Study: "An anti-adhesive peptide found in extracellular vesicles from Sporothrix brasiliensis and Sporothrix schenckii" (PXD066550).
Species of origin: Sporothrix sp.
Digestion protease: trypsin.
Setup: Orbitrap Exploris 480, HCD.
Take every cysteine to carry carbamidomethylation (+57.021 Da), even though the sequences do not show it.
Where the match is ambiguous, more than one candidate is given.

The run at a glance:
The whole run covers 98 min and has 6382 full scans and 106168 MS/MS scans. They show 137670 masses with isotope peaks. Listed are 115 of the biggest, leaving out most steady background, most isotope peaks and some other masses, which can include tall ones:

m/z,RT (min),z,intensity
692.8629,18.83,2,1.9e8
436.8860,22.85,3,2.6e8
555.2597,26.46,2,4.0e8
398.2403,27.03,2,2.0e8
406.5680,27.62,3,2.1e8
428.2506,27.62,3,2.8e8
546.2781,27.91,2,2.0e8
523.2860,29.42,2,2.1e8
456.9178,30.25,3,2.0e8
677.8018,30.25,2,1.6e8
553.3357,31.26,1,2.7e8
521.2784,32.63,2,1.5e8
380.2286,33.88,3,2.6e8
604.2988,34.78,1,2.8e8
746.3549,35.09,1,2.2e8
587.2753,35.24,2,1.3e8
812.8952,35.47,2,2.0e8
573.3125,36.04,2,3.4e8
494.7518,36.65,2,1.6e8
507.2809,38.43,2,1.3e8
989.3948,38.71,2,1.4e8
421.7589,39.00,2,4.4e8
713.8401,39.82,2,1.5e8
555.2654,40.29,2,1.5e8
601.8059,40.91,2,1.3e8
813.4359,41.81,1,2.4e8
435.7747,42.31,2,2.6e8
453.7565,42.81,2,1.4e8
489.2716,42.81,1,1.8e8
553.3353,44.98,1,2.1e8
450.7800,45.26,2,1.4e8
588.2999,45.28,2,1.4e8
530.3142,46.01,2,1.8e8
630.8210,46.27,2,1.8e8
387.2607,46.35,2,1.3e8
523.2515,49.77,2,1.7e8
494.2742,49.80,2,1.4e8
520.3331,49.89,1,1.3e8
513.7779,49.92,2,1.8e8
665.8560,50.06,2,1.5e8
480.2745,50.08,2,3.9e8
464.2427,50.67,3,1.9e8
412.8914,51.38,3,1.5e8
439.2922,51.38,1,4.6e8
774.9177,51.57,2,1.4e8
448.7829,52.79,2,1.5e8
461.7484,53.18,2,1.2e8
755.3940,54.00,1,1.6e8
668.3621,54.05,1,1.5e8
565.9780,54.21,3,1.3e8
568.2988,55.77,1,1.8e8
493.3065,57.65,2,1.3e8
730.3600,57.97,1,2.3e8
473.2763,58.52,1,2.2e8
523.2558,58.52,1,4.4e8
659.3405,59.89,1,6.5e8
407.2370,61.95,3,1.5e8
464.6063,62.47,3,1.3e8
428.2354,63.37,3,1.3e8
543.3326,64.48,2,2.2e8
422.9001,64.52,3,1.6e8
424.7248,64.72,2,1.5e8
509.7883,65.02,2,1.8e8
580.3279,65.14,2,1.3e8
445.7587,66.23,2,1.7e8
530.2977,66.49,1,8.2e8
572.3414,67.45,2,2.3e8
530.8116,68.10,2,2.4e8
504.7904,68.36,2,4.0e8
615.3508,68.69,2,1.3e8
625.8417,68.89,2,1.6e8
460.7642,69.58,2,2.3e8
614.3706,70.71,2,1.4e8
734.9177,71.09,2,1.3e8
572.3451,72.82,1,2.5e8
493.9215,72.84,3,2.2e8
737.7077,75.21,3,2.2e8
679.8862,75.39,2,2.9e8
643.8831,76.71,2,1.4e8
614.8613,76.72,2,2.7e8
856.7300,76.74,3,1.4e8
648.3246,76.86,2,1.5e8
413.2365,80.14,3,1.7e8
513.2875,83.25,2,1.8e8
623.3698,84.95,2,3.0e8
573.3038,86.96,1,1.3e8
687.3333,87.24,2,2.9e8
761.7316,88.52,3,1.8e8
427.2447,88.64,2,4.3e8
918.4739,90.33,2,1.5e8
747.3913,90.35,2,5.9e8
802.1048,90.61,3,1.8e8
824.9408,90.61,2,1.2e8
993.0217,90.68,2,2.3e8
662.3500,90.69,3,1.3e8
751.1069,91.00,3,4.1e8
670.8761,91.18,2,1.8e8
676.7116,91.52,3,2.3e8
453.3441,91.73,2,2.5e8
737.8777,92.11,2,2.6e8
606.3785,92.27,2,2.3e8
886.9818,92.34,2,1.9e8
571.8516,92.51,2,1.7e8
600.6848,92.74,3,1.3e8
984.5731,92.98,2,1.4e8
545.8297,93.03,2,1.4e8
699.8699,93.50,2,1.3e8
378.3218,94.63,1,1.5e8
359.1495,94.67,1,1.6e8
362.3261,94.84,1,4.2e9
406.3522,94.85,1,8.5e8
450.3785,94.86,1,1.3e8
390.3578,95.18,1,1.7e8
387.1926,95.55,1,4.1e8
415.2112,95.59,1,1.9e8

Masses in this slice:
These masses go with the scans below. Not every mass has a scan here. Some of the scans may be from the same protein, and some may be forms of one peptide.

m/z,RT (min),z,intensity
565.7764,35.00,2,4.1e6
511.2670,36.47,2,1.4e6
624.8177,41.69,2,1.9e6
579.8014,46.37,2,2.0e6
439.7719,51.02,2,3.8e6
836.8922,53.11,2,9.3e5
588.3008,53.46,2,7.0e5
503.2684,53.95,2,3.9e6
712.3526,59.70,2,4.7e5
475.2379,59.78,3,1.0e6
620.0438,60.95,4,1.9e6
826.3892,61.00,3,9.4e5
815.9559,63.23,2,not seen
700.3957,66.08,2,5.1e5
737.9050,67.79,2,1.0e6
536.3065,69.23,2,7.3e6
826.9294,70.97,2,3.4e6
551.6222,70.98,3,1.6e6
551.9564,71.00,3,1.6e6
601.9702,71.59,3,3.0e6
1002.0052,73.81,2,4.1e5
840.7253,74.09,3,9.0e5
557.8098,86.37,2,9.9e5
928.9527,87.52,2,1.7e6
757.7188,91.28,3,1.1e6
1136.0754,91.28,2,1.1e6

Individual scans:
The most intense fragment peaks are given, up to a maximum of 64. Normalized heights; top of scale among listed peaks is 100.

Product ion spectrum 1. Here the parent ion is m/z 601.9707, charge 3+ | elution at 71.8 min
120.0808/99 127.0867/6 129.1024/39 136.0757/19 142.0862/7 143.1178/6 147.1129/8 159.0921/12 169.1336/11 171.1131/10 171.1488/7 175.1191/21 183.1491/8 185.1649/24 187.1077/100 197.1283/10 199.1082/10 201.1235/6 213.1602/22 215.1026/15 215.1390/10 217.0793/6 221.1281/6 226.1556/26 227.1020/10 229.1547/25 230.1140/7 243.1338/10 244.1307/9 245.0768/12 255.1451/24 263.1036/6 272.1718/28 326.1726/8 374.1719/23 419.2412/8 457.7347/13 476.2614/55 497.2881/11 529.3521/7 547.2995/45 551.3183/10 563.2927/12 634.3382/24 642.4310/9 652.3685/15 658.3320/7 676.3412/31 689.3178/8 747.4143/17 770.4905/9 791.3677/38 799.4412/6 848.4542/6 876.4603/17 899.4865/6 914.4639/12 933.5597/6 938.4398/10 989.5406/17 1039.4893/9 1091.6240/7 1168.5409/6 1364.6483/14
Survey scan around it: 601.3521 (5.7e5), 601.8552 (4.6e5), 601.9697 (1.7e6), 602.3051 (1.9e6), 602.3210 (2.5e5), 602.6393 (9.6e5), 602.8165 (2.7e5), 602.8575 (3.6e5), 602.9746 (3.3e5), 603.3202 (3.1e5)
Labelled peaks: 187.1077 is a2 | 120.0808 is Imm-F | 476.2614 is y4 | 547.2995 is y5 | 791.3677 is y7 | 676.3412 is y6 | 272.1718 is y2 | 226.1556 is internal-PK | 255.1451 is y2-NH3 | 175.1191 is y1 | 652.3685 is internal-PKPVET | 215.1026 is b2 | 1364.6483 is y12 | 245.0768 is internal-DE | 169.1336 is internal-VP-CO | 197.1283 is internal-VP | 938.4398 is y8 | 551.3183 is internal-PKPVE | 1039.4893 is y9 | 326.1726 is internal-PVE | 419.2412 is y3 | 689.3178 is internal-PVETFD | 658.3320 is y6-H2O | 263.1036 is internal-FD | 848.4542 is b8-H2O
Peptide: DVPKPVETFDEAGFPR (confidence 99%)
Protein: RNA helicase (DBP2, A0ABP0BAG1, Sporothrix eucalyptigena)

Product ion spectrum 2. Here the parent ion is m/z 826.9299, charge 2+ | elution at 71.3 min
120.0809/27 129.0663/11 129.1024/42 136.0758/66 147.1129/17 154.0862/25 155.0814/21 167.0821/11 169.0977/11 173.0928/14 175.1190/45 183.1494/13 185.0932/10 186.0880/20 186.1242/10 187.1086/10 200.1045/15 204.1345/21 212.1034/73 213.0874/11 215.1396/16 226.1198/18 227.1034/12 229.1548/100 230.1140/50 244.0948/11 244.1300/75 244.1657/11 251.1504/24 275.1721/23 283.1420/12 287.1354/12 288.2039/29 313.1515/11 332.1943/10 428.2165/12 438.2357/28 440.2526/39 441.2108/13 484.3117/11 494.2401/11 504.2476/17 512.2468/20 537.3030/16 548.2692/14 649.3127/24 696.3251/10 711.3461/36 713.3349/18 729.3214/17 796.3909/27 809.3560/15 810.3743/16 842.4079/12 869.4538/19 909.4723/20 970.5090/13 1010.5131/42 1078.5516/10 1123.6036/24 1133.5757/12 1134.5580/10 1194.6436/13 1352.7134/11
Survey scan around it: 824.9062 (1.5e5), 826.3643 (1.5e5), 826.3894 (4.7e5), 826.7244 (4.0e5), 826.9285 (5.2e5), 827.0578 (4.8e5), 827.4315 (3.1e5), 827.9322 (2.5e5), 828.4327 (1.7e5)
Labelled peaks: 212.1034 is internal-GAT-H2O | 230.1140 is internal-GAT | 1010.5131 is y9 | 129.1024 is y1-H2O | 796.3909 is y7 | 120.0809 is Imm-F | 1123.6036 is y10 | 649.3127 is y6 | 512.2468 is b7-H2O | 909.4723 is y8 | 147.1129 is y1 | 200.1045 is b3 | 548.2692 is y5 | 1194.6436 is y11 | 441.2108 is b6-H2O | 283.1420 is b4-H2O | 287.1354 is internal-GATG | 1352.7134 is y13 | 129.0663 is b2 | 332.1943 is y3
Peptide: AGATGTAITLFTTDNAK (confidence 99%)
Protein: RNA helicase (DBP2, A0ABP0BAG1, Sporothrix eucalyptigena)
Likely also present: LHTETM(ox)IANEGMYTGQFVYAGK [z=3] - 204.1345 is y2 | 251.1504 is b2 | 275.1721 is y3 | 438.2357 is y4 | 537.3030 is y5 | 729.3214 is b6 | 842.4079 is b7 | 869.4538 is y8 | 970.5090 is y9

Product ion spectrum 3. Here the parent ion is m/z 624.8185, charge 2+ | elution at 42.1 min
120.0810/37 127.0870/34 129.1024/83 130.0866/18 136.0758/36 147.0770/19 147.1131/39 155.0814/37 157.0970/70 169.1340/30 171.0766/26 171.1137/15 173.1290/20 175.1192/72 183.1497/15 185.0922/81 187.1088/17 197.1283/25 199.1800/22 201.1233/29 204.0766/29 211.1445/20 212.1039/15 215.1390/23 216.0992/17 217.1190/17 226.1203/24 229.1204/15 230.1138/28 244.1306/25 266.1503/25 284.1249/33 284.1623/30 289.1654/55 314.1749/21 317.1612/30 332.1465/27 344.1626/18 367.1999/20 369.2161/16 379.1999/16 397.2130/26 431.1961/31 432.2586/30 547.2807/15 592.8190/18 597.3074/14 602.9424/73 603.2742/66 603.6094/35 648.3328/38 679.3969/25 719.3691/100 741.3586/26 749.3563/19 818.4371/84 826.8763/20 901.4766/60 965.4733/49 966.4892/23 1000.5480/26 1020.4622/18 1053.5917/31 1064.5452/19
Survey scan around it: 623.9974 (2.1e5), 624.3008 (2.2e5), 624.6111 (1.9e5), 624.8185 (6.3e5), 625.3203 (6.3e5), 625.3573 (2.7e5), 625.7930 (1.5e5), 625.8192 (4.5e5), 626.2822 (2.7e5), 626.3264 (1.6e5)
Labelled peaks: 719.3691 is y7 | 818.4371 is y8 | 185.0922 is b2 | 175.1192 is y1 | 157.0970 is a2 | 901.4766 is y9-CH4SO | 965.4733 is y9 | 648.3328 is y6 | 431.1961 is b4 | 432.2586 is y4 | 284.1623 is b3 | 1000.5480 is y10-CH4SO | 266.1503 is b3-H2O | 367.1999 is b4-CH4SO | 1064.5452 is y10 | 344.1626 is internal-PVM(ox) | 592.8190 is p-CH4SO^2 | 547.2807 is y5
Peptide: SPVM(ox)VATDVASR (confidence 99%)
Protein: RNA helicase (DBP2, A0ABP0BAG1, Sporothrix eucalyptigena)

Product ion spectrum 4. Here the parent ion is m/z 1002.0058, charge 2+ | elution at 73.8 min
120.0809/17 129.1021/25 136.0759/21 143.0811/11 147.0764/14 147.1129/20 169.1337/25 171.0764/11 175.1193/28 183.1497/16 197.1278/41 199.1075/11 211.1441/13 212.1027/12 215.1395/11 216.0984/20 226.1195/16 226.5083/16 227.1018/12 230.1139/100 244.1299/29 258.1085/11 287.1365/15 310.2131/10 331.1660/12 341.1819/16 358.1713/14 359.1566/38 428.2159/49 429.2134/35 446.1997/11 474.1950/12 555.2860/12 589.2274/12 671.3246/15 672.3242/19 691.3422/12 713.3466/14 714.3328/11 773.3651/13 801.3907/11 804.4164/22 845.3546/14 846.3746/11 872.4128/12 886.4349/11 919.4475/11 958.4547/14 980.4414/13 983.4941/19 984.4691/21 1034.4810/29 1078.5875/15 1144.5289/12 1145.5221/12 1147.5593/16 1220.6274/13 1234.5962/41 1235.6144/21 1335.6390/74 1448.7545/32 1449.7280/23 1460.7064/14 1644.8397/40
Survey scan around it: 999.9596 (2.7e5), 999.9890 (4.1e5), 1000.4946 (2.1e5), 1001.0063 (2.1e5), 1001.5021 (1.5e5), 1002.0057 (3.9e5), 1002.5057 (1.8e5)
Labelled peaks: 1335.6390 is y12 | 1234.5962 is y11 | 1644.8397 is y15 | 1034.4810 is y9 | 175.1193 is y1 | 804.4164 is y7 | 1147.5593 is y10 | 358.1713 is y3-NH3 | 691.3422 is y6 | 919.4475 is y8 | 310.2131 is internal-PVI
Peptide: VQ(deam)EPVITSIDDLQTSEAR via the M+1 peak (confidence 90%)
Protein: Nudix hydrolase domain-containing protein (SEUCBS140593_007408, A0ABP0CFD6, Sporothrix eucalyptigena)

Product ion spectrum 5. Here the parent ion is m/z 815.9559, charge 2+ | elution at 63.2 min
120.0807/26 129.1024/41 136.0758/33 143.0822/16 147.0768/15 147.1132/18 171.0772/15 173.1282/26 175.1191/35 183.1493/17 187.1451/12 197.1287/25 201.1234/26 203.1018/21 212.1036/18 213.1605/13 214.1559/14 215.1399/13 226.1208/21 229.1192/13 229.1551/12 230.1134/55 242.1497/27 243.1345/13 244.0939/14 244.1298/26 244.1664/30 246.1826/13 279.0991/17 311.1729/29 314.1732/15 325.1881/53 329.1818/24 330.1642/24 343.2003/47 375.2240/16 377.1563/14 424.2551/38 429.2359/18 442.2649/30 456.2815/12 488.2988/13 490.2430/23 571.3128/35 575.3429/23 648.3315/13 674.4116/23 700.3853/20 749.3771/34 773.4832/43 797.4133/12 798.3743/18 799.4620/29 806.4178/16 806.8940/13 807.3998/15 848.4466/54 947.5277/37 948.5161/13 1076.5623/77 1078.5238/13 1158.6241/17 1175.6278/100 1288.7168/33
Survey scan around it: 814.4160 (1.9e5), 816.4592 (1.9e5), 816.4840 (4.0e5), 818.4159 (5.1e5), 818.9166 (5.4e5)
Labelled peaks: 1175.6278 is y10 | 1076.5623 is y9 | 848.4466 is y7 | 325.1881 is b3-H2O | 343.2003 is b3 | 947.5277 is y8 | 175.1191 is y1 | 749.3771 is y6 | 1288.7168 is y11 | 442.2649 is internal-TQIV | 197.1287 is b2-H2O | 330.1642 is internal-VTE | 700.3853 is y12-NH3^2 | 429.2359 is internal-EVVT | 648.3315 is y5 | 215.1399 is b2 | 456.2815 is b4 | 187.1451 is a2
Peptide: ITQIVEVVTESEKR (confidence 99%)
Protein: RNA helicase (DBP2, A0ABP0BAG1, Sporothrix eucalyptigena)

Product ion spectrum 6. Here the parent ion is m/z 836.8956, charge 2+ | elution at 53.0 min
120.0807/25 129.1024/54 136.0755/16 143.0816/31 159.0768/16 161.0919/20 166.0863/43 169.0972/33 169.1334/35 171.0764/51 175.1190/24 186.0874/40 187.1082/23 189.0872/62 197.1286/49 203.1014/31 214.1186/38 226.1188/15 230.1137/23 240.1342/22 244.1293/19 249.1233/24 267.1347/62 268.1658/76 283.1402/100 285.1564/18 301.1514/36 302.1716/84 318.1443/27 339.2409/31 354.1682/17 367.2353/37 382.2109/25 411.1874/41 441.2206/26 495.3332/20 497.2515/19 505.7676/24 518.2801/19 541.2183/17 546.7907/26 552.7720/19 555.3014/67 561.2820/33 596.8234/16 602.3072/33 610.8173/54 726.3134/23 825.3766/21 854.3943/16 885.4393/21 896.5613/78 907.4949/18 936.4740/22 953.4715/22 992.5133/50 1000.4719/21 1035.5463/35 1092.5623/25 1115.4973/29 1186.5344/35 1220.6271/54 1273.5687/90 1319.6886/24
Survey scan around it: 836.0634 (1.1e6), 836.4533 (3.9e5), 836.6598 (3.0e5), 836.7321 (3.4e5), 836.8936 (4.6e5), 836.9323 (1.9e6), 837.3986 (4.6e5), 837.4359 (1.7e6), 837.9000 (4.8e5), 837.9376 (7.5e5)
Labelled peaks: 283.1402 is b3-H2O | 1273.5687 is y11 | 214.1186 is b2 | 301.1514 is b3 | 1186.5344 is y10 | 1115.4973 is y9 | 441.2206 is y3 | 382.2109 is b4-H2O | 175.1190 is y1 | 885.4393 is y7 | 1000.4719 is y8
Peptide: (carb)-GISVSADDTTLEHER (confidence 80%)
Protein: Protein-ER retention receptor (SEUCBS140593_004727, A0ABP0BR59, Sporothrix eucalyptigena), if the peptide is right

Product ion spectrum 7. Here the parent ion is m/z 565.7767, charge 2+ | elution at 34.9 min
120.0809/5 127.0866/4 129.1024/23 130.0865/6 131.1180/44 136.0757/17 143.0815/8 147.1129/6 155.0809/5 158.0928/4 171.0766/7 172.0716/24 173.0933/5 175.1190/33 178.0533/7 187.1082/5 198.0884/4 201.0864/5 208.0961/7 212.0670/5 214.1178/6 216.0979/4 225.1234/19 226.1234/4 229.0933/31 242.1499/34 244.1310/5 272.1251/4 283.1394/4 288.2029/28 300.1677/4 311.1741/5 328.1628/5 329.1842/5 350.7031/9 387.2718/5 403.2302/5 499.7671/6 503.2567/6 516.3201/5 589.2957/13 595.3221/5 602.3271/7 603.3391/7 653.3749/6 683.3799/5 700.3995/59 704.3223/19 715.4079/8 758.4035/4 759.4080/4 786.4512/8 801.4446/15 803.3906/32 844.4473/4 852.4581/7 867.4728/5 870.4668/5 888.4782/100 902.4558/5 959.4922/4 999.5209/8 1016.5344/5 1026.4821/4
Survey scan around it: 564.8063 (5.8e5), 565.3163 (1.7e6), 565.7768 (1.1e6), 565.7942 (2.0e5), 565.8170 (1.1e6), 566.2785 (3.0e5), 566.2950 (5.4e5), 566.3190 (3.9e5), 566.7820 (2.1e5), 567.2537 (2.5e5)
Labelled peaks: 175.1190 is y1 | 803.3906 is y7 | 229.0933 is b3 | 288.2029 is y2 | 172.0716 is b2 | 704.3223 is y6 | 589.2957 is y5 | 214.1178 is internal-GGV | 328.1628 is b4 | 403.2302 is y3 | 902.4558 is y8 | 212.0670 is b3-NH3 | 300.1677 is a4 | 158.0928 is y1-NH3
Peptide: NGGVVDADDIR (confidence 99%)
Protein: Protein-ER retention receptor (SEUCBS140593_004727, A0ABP0BR59, Sporothrix eucalyptigena)

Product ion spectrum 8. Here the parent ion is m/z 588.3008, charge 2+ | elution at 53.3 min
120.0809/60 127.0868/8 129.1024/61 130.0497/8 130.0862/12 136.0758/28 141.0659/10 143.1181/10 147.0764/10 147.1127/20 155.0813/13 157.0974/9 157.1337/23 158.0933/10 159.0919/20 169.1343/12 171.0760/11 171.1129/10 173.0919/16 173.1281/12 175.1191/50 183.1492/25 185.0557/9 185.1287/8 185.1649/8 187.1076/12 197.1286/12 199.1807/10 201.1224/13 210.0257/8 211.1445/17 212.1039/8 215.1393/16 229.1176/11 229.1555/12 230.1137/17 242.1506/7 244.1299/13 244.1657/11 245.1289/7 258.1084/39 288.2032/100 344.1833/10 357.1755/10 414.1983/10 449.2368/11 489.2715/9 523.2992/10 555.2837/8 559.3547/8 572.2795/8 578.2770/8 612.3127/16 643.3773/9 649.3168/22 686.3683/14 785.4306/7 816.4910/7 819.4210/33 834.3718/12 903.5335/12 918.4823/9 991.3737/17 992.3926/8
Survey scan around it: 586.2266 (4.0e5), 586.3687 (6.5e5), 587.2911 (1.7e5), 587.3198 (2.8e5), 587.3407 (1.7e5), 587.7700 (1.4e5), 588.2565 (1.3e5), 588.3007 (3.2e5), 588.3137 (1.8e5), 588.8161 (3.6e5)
Labelled peaks: 129.1024 is y1-H2O | 258.1084 is b2 | 819.4210 is y9 | 649.3168 is y7 | 147.1127 is y1 | 230.1137 is a2 | 130.0862 is y1-NH3 | 187.1076 is y2-NH3 | 449.2368 is y5 | 414.1983 is b4 | 357.1755 is b3 | 918.4823 is y10 | 578.2770 is y6
Peptide: (carb)-DVVGIAETGSGK (confidence 85%)
Protein: RNA helicase (DBP2, A0ABP0BAG1, Sporothrix eucalyptigena)

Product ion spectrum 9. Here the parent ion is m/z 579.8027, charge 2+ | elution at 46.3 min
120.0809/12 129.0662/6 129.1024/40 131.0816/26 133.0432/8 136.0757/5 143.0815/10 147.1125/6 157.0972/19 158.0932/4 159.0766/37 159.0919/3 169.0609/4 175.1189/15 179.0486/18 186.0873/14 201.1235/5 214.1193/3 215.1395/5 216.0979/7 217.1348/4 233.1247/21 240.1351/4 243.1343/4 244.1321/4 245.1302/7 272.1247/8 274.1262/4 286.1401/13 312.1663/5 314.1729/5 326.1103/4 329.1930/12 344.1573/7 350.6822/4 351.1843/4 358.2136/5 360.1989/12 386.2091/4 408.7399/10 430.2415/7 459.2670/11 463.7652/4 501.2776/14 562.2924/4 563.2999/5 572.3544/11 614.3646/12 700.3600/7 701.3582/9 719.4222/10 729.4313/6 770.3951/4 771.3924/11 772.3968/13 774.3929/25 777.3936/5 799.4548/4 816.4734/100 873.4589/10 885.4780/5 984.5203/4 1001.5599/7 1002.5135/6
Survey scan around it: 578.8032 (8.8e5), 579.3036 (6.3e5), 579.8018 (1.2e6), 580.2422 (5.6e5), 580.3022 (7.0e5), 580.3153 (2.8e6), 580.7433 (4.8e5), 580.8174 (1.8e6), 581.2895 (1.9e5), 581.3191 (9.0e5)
Labelled peaks: 129.1024 is a2 | 774.3929 is y7 | 157.0972 is b2 | 175.1189 is y1 | 501.2776 is y5 | 286.1401 is b3 | 614.3646 is y6 | 329.1930 is y3 | 873.4589 is y8 | 133.0432 is Imm-C(cam) | 430.2415 is y4 | 1002.5135 is y9 | 312.1663 is y3-NH3 | 158.0932 is y1-NH3
Peptide: GVEVCIATPGR (confidence 99%)
Protein: RNA helicase (DBP2, A0ABP0BAG1, Sporothrix eucalyptigena)

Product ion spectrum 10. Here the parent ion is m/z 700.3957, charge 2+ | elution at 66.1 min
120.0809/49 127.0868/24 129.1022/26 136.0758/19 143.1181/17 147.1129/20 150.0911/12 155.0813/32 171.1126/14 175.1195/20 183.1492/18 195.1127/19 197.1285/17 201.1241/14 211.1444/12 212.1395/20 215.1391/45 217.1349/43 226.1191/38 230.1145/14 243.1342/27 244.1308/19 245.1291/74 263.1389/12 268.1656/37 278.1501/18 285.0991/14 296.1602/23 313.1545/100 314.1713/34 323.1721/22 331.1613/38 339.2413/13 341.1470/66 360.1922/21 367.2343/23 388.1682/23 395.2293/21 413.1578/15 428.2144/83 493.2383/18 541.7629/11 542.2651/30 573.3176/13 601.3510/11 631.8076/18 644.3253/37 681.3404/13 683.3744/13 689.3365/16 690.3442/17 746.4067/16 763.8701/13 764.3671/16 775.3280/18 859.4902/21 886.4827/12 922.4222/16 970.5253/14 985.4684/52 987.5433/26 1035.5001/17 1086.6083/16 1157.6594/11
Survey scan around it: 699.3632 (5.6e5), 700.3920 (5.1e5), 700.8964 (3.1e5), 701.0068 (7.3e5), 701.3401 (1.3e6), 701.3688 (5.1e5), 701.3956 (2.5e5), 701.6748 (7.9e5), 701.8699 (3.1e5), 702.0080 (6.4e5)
Labelled peaks: 215.1391 is a2 | 314.1713 is b3 | 243.1342 is b2 | 129.1022 is y1-H2O | 987.5433 is y8 | 296.1602 is b3-H2O | 859.4902 is y7 | 395.2293 is b4-H2O | 147.1129 is y1 | 1086.6083 is y9 | 746.4067 is y6 | 970.5253 is y8-NH3 | 1157.6594 is y10
Peptide: ELAVQIQQEITK (confidence 99%)
Protein: RNA helicase (DBP2, A0ABP0BAG1, Sporothrix eucalyptigena)

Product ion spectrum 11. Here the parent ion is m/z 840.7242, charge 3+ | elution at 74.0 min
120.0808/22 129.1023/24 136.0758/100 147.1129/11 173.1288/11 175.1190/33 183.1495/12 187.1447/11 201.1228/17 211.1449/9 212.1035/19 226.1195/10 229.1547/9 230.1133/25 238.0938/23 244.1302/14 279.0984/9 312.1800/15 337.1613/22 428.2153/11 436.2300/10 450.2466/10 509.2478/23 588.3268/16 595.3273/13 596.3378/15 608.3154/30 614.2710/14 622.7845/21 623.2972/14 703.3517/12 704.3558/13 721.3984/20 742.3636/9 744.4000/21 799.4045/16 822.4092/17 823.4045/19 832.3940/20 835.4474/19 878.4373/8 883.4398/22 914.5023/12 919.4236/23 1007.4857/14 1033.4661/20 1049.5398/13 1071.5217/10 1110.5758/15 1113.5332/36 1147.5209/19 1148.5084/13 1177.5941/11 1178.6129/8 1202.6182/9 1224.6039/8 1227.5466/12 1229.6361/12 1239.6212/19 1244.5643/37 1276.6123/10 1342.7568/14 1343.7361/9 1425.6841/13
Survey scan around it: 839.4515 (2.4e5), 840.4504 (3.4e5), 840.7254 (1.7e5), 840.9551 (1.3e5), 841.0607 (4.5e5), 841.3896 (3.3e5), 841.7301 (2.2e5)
Labelled peaks: 136.0758 is Imm-Y | 1244.5643 is y10 | 1113.5332 is b9 | 175.1190 is y1 | 608.3154 is b5 | 509.2478 is b4 | 919.4236 is y7 | 622.7845 is y10^2 | 721.3984 is b6 | 1033.4661 is y8 | 832.3940 is y6 | 212.1035 is internal-PN | 1147.5209 is y9 | 835.4474 is b7 | 588.3268 is y4 | 312.1800 is y2 | 614.2710 is y10-NH3^2 | 703.3517 is y5 | 1227.5466 is y10-NH3 | 1276.6123 is b10 | 279.0984 is internal-YD
Peptide: (carb)-NITHVINYDYPNNSEDYIHR (confidence 75%)
Protein: RNA helicase (DBP2, A0ABP0BAG1, Sporothrix eucalyptigena), if the peptide is right

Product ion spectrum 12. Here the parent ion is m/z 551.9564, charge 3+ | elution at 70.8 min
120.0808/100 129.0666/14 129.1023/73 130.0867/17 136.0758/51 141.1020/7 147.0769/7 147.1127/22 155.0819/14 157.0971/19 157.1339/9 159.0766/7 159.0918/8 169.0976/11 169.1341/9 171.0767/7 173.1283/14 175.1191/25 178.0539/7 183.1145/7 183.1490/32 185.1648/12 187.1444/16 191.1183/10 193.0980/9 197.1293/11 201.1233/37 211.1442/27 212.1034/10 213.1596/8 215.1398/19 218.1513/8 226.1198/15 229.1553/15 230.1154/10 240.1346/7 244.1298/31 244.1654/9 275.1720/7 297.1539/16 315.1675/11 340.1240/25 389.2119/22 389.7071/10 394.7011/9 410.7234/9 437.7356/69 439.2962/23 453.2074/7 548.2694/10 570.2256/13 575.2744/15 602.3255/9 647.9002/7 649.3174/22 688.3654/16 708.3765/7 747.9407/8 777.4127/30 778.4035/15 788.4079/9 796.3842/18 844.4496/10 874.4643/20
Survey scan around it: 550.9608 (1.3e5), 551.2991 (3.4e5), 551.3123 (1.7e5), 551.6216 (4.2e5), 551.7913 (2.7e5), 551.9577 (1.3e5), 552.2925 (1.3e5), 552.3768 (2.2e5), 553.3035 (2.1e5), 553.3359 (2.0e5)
Labelled peaks: 120.0808 is Imm-F | 129.1023 is y1-H2O | 201.1233 is y2-NH3 | 649.3174 is y6 | 147.1127 is y1 | 796.3842 is y7 | 130.0867 is y1-NH3 | 129.0666 is b2 | 315.1675 is y3-NH3 | 212.1034 is internal-GAT-H2O | 230.1154 is internal-GAT | 548.2694 is y5 | 218.1513 is y2
Peptide: AGATGTAITLFTTDNAK via the M+1 peak (confidence 90%)
Protein: RNA helicase (DBP2, A0ABP0BAG1, Sporothrix eucalyptigena)

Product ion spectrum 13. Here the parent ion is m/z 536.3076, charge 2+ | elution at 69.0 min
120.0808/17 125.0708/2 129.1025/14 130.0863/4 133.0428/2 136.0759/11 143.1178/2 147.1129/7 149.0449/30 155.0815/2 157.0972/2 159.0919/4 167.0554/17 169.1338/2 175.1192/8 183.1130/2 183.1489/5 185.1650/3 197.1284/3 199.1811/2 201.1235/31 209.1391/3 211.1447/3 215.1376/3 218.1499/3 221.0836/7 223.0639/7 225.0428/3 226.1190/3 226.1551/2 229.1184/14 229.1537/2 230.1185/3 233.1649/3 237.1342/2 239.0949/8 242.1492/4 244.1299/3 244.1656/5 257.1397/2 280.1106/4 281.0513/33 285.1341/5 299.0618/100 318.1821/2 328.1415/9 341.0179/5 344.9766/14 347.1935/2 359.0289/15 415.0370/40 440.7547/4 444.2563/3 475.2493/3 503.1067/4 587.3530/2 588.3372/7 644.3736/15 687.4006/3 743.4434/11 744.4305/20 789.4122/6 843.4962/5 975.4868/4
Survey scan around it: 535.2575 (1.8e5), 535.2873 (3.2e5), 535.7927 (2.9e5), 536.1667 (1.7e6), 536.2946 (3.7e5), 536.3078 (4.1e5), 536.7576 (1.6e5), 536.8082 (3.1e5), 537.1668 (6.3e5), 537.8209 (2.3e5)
Labelled peaks: 201.1235 is a2 | 744.4305 is y7 | 129.1025 is y1-H2O | 229.1184 is b2 | 147.1129 is y1 | 588.3372 is y5 | 843.4962 is y8 | 130.0863 is y1-NH3 | 218.1499 is y2 | 687.4006 is y6 | 475.2493 is y4 | 347.1935 is y3
Peptide: DLVGVLQEAK (confidence 99%)
Protein: RNA helicase (DBP2, A0ABP0BAG1, Sporothrix eucalyptigena)

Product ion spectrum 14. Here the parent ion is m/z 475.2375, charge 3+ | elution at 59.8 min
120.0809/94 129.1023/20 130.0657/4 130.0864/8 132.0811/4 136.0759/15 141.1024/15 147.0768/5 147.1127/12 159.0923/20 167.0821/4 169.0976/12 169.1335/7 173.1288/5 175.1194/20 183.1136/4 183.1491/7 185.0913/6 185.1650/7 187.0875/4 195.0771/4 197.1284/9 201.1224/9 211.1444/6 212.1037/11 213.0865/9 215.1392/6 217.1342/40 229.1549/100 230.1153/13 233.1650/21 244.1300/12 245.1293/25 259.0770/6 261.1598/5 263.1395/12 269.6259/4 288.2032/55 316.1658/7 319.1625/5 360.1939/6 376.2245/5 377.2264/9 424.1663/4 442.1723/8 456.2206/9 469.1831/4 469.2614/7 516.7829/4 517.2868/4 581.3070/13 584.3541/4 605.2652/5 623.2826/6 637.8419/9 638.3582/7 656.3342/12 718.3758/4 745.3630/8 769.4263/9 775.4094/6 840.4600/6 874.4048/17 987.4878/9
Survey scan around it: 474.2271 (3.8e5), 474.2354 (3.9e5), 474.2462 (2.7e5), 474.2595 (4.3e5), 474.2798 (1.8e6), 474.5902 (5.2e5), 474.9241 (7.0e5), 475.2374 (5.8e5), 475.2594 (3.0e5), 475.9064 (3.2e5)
Labelled peaks: 129.1023 is y1-H2O | 159.0923 is Imm-W | 656.3342 is y6 | 244.1300 is y2-H2O | 147.1127 is y1 | 769.4263 is y7 | 456.2206 is y4 | 130.0864 is y1-NH3 | 469.2614 is y9^2 | 840.4600 is y8 | 319.1625 is y3 | 469.1831 is b4-H2O
Peptide: QDGWPALSIHGDK (confidence 90%)
Protein: RNA helicase (DBP2, A0ABP0BAG1, Sporothrix eucalyptigena)

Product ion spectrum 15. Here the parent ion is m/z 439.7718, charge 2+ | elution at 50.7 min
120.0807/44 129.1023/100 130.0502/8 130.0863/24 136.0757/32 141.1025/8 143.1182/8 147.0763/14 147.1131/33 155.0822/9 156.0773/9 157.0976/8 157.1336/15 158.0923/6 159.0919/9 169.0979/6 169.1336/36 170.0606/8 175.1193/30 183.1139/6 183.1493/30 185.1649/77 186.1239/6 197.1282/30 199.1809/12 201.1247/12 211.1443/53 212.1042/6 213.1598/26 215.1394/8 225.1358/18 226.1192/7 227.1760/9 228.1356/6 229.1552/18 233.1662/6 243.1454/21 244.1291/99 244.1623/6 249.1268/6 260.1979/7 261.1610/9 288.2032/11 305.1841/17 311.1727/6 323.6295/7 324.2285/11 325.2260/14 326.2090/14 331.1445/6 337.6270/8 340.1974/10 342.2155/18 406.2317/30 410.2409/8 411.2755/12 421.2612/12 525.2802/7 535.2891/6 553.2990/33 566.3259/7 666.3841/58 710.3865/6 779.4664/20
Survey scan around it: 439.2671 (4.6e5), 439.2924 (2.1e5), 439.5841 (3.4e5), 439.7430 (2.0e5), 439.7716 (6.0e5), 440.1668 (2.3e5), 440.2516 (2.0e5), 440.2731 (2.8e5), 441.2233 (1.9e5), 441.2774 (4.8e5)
Labelled peaks: 129.1023 is y1-H2O | 185.1649 is a2 | 666.3841 is y6 | 120.0807 is Imm-F | 147.1131 is y1 | 553.2990 is y5 | 406.2317 is y4 | 213.1598 is b2 | 130.0863 is y1-NH3 | 779.4664 is y7 | 305.1841 is y3 | 535.2891 is y5-H2O
Peptide: VLIFTGTK (confidence 99%)
Protein: RNA helicase (DBP2, A0ABP0BAG1, Sporothrix eucalyptigena)

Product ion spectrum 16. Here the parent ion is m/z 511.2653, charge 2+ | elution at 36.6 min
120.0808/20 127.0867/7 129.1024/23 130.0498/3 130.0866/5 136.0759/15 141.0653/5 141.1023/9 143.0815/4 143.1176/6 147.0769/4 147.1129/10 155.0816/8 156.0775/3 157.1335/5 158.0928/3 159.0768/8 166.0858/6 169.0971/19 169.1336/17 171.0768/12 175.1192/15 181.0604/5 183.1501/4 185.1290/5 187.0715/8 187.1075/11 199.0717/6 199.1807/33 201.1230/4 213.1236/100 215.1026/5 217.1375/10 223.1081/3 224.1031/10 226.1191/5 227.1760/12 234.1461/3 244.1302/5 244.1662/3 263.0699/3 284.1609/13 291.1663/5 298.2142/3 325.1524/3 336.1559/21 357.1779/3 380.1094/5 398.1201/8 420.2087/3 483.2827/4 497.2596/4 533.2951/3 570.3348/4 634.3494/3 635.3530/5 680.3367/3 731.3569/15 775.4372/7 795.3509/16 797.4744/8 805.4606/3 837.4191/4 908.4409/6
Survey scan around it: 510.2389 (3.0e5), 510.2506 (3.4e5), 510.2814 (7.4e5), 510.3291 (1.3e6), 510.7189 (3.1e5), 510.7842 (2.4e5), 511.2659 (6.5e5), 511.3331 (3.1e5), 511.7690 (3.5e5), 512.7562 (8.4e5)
Labelled peaks: 199.1807 is a2 | 129.1024 is y1-H2O | 795.3509 is y7 | 731.3569 is b6 | 227.1760 is b2 | 187.1075 is y2-NH3 | 147.1129 is y1 | 908.4409 is y8 | 291.1663 is y3 | 130.0866 is y1-NH3 | 680.3367 is y6 | 533.2951 is y5 | 420.2087 is y4
Peptide: LIDM(ox)LESGK (confidence 99%)
Protein: a variant or close relative of RNA helicase (DBP2, A0ABP0BAG1, Sporothrix eucalyptigena)

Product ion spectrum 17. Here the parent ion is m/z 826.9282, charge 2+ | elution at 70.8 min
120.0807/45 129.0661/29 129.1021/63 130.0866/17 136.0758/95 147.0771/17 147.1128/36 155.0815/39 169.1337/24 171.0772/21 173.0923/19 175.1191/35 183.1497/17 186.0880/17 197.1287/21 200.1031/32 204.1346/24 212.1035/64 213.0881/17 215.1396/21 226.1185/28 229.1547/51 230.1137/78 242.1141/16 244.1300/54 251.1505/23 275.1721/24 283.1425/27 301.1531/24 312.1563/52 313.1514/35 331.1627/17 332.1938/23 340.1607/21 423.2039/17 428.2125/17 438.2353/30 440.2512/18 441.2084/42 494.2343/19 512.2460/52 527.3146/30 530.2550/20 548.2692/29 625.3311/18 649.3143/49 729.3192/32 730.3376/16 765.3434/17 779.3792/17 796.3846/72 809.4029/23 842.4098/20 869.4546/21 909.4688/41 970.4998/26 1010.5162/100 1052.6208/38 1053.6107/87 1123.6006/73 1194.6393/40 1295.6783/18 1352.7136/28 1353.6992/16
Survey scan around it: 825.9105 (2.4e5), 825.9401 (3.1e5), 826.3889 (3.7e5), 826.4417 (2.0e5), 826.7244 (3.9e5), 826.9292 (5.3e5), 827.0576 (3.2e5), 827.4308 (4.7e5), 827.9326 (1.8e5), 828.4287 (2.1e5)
The same precursor as scan 2. Shared peaks include that scan's y5, y6, y7, y8, y9, y10, y11 and y13.
Labelled peaks: 1010.5162 is y9 | 230.1137 is internal-GAT | 1123.6006 is y10 | 796.3846 is y7 | 212.1035 is internal-GAT-H2O | 129.1021 is y1-H2O | 512.2460 is b7-H2O | 649.3143 is y6 | 120.0807 is Imm-F | 441.2084 is b6-H2O | 909.4688 is y8 | 1194.6393 is y11 | 147.1128 is y1 | 200.1031 is b3 | 548.2692 is y5 | 129.0661 is b2 | 1352.7136 is y13 | 283.1425 is b4-H2O | 301.1531 is b4 | 332.1938 is y3 | 340.1607 is b5-H2O | 530.2550 is b7 | 625.3311 is b8-H2O | 1295.6783 is y12 | 331.1627 is internal-ATGT | 130.0866 is y1-NH3
Peptide: AGATGTAITLFTTDNAK (confidence 99%)
Protein: RNA helicase (DBP2, A0ABP0BAG1, Sporothrix eucalyptigena)
Likely also present: LHTETM(ox)IANEGMYTGQFVYAGK [z=3] - 204.1346 is y2 | 251.1505 is b2 | 275.1721 is y3 | 438.2353 is y4 | 729.3192 is b6 | 842.4098 is b7 | 869.4546 is y8 | 970.4998 is y9

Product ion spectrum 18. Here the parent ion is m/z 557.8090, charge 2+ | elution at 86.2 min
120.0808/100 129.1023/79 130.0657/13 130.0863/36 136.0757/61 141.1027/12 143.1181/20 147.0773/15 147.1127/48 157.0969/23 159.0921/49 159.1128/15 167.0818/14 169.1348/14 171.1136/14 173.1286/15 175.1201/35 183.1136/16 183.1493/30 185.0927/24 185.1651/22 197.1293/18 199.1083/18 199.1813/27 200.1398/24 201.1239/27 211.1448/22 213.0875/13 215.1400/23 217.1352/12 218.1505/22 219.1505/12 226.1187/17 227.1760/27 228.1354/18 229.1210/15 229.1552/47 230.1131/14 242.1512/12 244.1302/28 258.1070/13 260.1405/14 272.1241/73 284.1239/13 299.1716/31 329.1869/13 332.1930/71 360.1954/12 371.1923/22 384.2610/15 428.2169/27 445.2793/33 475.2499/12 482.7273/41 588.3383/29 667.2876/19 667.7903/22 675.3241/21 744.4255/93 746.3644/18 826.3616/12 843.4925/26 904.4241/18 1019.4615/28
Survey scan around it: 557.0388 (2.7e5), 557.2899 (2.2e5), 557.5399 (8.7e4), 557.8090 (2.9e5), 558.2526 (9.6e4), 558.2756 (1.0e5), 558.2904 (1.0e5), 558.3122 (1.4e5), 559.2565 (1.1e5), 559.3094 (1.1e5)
Relative to scan 13, this peptide measures about 43.00 Da heavier. Shared peaks include that scan's y1, y2, y4, y5, y7 and y8. Shifted by that mass: that scan's b2 to 272.1241.
Labelled peaks: 744.4255 is y7 | 129.1023 is y1-H2O | 272.1241 is b2 | 147.1127 is y1 | 130.0863 is y1-NH3 | 588.3383 is y5 | 244.1302 is a2 | 201.1239 is y2-NH3 | 428.2169 is b4 | 843.4925 is y8 | 200.1398 is y2-H2O | 371.1923 is b3 | 218.1505 is y2 | 475.2499 is y4
Peptide: (carb)-DLVGVLQEAK (confidence 85%)
Protein: RNA helicase (DBP2, A0ABP0BAG1, Sporothrix eucalyptigena)

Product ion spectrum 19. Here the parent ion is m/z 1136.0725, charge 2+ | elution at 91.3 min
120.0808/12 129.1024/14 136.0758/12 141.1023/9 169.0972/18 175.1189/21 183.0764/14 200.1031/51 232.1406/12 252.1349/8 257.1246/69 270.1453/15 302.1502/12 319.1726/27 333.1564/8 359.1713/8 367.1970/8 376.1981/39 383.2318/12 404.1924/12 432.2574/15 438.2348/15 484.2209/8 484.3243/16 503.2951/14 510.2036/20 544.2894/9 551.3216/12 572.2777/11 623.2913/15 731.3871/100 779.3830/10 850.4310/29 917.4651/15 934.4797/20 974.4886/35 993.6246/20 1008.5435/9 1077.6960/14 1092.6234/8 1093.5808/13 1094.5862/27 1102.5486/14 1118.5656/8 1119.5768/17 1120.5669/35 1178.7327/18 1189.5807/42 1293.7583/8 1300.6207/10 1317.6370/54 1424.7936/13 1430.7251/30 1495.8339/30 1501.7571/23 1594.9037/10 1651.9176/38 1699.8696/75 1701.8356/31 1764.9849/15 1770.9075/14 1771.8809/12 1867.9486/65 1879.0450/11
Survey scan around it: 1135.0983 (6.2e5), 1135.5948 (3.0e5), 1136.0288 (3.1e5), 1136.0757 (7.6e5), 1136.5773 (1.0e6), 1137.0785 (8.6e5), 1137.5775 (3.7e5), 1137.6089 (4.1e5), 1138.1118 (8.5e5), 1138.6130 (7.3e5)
Labelled peaks: 731.3871 is y7 | 1699.8696 is y16 | 257.1246 is b3 | 1867.9486 is y18 | 1317.6370 is y12 | 200.1031 is b2 | 1189.5807 is y11 | 376.1981 is a4 | 974.4886 is y9 | 1430.7251 is y13 | 850.4310 is y16^2 | 319.1726 is y3 | 1501.7571 is y14 | 175.1189 is y1 | 934.4797 is y18^2 | 169.0972 is internal-PA | 432.2574 is y4 | 438.2348 is internal-PAPTA | 917.4651 is y8 | 270.1453 is internal-APT | 503.2951 is y5 | 1102.5486 is y10 | 183.0764 is b2-NH3 | 1770.9075 is y17 | 232.1406 is y2 | 120.0808 is Imm-F | 551.3216 is internal-PAPTAI | 404.1924 is b4 | 302.1502 is internal-GFP | 383.2318 is internal-PTAI | 572.2777 is b6 | 1300.6207 is y12-NH3 | 544.2894 is a6 | 141.1023 is internal-PA-CO | 252.1349 is internal-APT-H2O | 333.1564 is internal-QGF | 367.1970 is internal-PAPT | 484.2209 is b5-NH3
Peptide: AQGFPAPTAIQSQGWPMALSGR (confidence 99%)
Protein: RNA helicase (DBP2, A0ABP0BAG1, Sporothrix eucalyptigena)

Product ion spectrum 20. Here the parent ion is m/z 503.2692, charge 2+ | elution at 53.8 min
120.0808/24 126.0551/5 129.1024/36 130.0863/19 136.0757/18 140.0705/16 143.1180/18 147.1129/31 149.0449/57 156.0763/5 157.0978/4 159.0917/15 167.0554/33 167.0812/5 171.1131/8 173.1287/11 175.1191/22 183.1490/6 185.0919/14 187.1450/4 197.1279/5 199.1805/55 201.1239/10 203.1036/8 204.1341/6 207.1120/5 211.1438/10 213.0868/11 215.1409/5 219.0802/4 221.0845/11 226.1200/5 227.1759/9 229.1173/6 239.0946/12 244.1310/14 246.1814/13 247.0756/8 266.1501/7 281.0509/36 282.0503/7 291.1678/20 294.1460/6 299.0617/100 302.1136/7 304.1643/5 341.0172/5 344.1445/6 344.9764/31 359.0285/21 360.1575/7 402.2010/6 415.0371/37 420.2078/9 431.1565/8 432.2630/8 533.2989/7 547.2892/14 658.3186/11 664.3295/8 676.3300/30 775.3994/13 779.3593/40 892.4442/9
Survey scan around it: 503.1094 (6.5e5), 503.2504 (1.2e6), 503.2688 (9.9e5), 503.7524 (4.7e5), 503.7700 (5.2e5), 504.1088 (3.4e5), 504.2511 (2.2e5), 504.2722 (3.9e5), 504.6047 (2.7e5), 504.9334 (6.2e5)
Against scan 16, this peptide measures about 15.99 Da lighter. Recurring here: that scan's b2, y1, y3, y4 and y5. Shifted by that mass: that scan's y6 to 664.3295, y7 to 779.3593, y8 to 892.4442.
Labelled peaks: 199.1805 is a2 | 779.3593 is y7 | 129.1024 is y1-H2O | 147.1129 is y1 | 291.1678 is y3 | 130.0863 is y1-NH3 | 227.1759 is b2 | 420.2078 is y4 | 892.4442 is y8 | 664.3295 is y6 | 533.2989 is y5 | 360.1575 is internal-IDM | 204.1341 is y2 | 402.2010 is y4-H2O
Peptide: LIDMLESGK (confidence 99%)
Protein: a variant or close relative of RNA helicase (DBP2, A0ABP0BAG1, Sporothrix eucalyptigena)

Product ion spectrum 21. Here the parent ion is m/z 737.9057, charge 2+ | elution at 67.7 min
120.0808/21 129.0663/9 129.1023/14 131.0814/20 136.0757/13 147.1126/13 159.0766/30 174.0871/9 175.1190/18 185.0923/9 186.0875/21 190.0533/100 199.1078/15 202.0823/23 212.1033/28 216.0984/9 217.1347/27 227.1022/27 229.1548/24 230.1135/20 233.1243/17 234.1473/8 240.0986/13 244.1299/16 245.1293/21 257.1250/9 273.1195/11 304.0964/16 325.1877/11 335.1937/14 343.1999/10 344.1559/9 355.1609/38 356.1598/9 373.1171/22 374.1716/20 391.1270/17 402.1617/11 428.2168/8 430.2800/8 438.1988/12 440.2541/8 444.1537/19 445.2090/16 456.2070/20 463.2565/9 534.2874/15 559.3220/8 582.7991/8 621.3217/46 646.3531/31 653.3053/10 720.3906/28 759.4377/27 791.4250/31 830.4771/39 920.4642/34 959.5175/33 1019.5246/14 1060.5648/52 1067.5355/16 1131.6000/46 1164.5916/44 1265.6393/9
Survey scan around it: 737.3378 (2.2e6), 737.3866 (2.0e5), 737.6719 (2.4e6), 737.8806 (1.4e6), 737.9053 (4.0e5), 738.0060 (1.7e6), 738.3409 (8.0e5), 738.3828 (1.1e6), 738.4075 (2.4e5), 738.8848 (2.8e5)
Compared with scan 5, this peptide measures about 156.10 Da lighter. Recurring here: scan 5's b3. Shifted by that mass: scan 5's y8 to 791.4250 (y7 here), y9 to 920.4642 (y8 here), y10 to 1019.5246 (y9 here).
Labelled peaks: 920.4642 is y8 | 791.4250 is y7 | 129.1023 is y1-H2O | 1019.5246 is y9 | 147.1126 is y1 | 325.1877 is b3-H2O | 343.1999 is b3
Peptide: ITQIVEVVTESEK (confidence 75%)
Protein: RNA helicase (DBP2, A0ABP0BAG1, Sporothrix eucalyptigena), if the peptide is right

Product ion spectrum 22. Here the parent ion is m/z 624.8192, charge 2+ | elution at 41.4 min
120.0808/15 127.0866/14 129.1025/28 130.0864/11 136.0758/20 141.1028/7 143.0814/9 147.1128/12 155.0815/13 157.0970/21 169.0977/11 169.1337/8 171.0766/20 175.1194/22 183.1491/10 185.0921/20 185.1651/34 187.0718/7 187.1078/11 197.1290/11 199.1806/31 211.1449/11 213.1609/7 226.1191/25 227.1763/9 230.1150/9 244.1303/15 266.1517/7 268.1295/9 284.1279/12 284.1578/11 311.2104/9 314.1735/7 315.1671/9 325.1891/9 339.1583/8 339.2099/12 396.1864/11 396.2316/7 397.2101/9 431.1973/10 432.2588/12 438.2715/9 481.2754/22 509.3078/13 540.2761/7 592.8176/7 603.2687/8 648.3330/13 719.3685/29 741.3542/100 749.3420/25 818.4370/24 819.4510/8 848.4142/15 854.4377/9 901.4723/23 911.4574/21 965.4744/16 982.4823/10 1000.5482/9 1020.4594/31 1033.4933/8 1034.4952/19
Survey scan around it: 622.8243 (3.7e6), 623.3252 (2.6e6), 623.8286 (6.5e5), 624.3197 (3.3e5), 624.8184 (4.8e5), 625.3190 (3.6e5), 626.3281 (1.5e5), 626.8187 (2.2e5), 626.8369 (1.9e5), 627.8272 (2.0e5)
Same precursor as scan 3. Recurring here: that scan's b3, b4, y1, y4, y6, y7, y8 and y9.
Labelled peaks: 719.3685 is y7 | 818.4370 is y8 | 901.4723 is y9-CH4SO | 175.1194 is y1 | 157.0970 is a2 | 185.0921 is b2 | 965.4744 is y9 | 648.3330 is y6 | 432.2588 is y4 | 284.1578 is b3 | 431.1973 is b4 | 1000.5482 is y10-CH4SO | 266.1517 is b3-H2O | 592.8176 is p-CH4SO^2
Peptide: SPVM(ox)VATDVASR (confidence 99%)
Protein: RNA helicase (DBP2, A0ABP0BAG1, Sporothrix eucalyptigena)

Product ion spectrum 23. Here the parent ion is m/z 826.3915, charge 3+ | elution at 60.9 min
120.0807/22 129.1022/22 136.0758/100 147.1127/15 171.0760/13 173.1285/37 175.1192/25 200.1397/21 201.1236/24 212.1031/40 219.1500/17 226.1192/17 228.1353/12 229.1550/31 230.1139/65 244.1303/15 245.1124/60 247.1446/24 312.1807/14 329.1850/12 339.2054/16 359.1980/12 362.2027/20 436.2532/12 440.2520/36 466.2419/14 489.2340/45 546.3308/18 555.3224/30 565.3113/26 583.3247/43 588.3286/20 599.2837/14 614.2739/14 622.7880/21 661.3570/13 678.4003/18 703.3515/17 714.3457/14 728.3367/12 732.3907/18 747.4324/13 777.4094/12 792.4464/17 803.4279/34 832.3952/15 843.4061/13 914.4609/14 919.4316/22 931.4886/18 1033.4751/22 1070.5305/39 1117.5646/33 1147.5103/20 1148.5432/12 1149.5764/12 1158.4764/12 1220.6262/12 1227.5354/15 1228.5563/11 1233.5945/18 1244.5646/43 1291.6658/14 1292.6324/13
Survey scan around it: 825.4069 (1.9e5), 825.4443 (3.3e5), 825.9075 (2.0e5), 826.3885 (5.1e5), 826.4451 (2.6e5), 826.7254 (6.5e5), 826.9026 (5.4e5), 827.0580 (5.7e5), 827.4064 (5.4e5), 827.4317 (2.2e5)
Labelled peaks: 136.0758 is Imm-Y | 1244.5646 is y10 | 1070.5305 is b9 | 565.3113 is b5 | 175.1192 is y1 | 1033.4751 is y8 | 919.4316 is y7 | 622.7880 is y10^2 | 200.1397 is a2 | 588.3286 is y4 | 1147.5103 is y9 | 1233.5945 is b10 | 678.4003 is b6 | 703.3515 is y5 | 792.4464 is b7 | 1227.5354 is y10-NH3 | 832.3952 is y6 | 714.3457 is b12-NH3^2 | 614.2739 is y10-NH3^2 | 466.2419 is b4 | 312.1807 is y2 | 329.1850 is b3 | 228.1353 is b2
Peptide: NITHVINYDYPNNSEDYIHR (confidence 99%)
Protein: RNA helicase (DBP2, A0ABP0BAG1, Sporothrix eucalyptigena)

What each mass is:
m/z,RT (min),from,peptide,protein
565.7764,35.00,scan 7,NGGVVDADDIR,Protein-ER retention receptor (A0ABP0BR59)
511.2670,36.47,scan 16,LIDM(ox)LESGK,a variant or close relative of DBP2
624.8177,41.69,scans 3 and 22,SPVM(ox)VATDVASR,DBP2
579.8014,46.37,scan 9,GVEVCIATPGR,DBP2
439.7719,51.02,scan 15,VLIFTGTK,DBP2
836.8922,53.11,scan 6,(carb)-GISVSADDTTLEHER (uncertain),"Protein-ER retention receptor (A0ABP0BR59), if the peptide is right"
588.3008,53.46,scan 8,(carb)-DVVGIAETGSGK,DBP2
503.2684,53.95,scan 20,LIDMLESGK,a variant or close relative of DBP2
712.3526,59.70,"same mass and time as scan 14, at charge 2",QDGWPALSIHGDK,DBP2
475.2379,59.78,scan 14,QDGWPALSIHGDK,DBP2
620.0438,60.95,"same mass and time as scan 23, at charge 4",NITHVINYDYPNNSEDYIHR,DBP2
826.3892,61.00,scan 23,NITHVINYDYPNNSEDYIHR,DBP2
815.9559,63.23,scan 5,ITQIVEVVTESEKR,DBP2
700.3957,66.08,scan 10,ELAVQIQQEITK,DBP2
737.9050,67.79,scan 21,ITQIVEVVTESEK (uncertain),"DBP2, if the peptide is right"
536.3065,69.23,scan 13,DLVGVLQEAK,DBP2
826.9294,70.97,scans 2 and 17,AGATGTAITLFTTDNAK,DBP2
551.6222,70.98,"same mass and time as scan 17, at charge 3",AGATGTAITLFTTDNAK,DBP2
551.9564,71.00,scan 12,AGATGTAITLFTTDNAK via the M+1 peak,DBP2
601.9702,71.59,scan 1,DVPKPVETFDEAGFPR,DBP2
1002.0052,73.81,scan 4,VQ(deam)EPVITSIDDLQTSEAR via the M+1 peak,Nudix hydrolase domain-containing protein (A0ABP0CFD6)
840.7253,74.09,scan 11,(carb)-NITHVINYDYPNNSEDYIHR (uncertain),"DBP2, if the peptide is right"
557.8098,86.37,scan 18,(carb)-DLVGVLQEAK,DBP2
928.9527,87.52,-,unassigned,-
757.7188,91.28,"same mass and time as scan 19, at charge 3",AQGFPAPTAIQSQGWPMALSGR,DBP2
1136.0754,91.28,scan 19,AQGFPAPTAIQSQGWPMALSGR,DBP2

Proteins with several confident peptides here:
- Scans 1, 2, 3, 5, 8, 9, 10, 12, 13, 14, 15, 16, 17, 18, 19, 20, 22 and 23: 13 peptides of RNA helicase (DBP2, A0ABP0BAG1, Sporothrix eucalyptigena) or of its close relatives. Scans 11 and 21 may belong here too.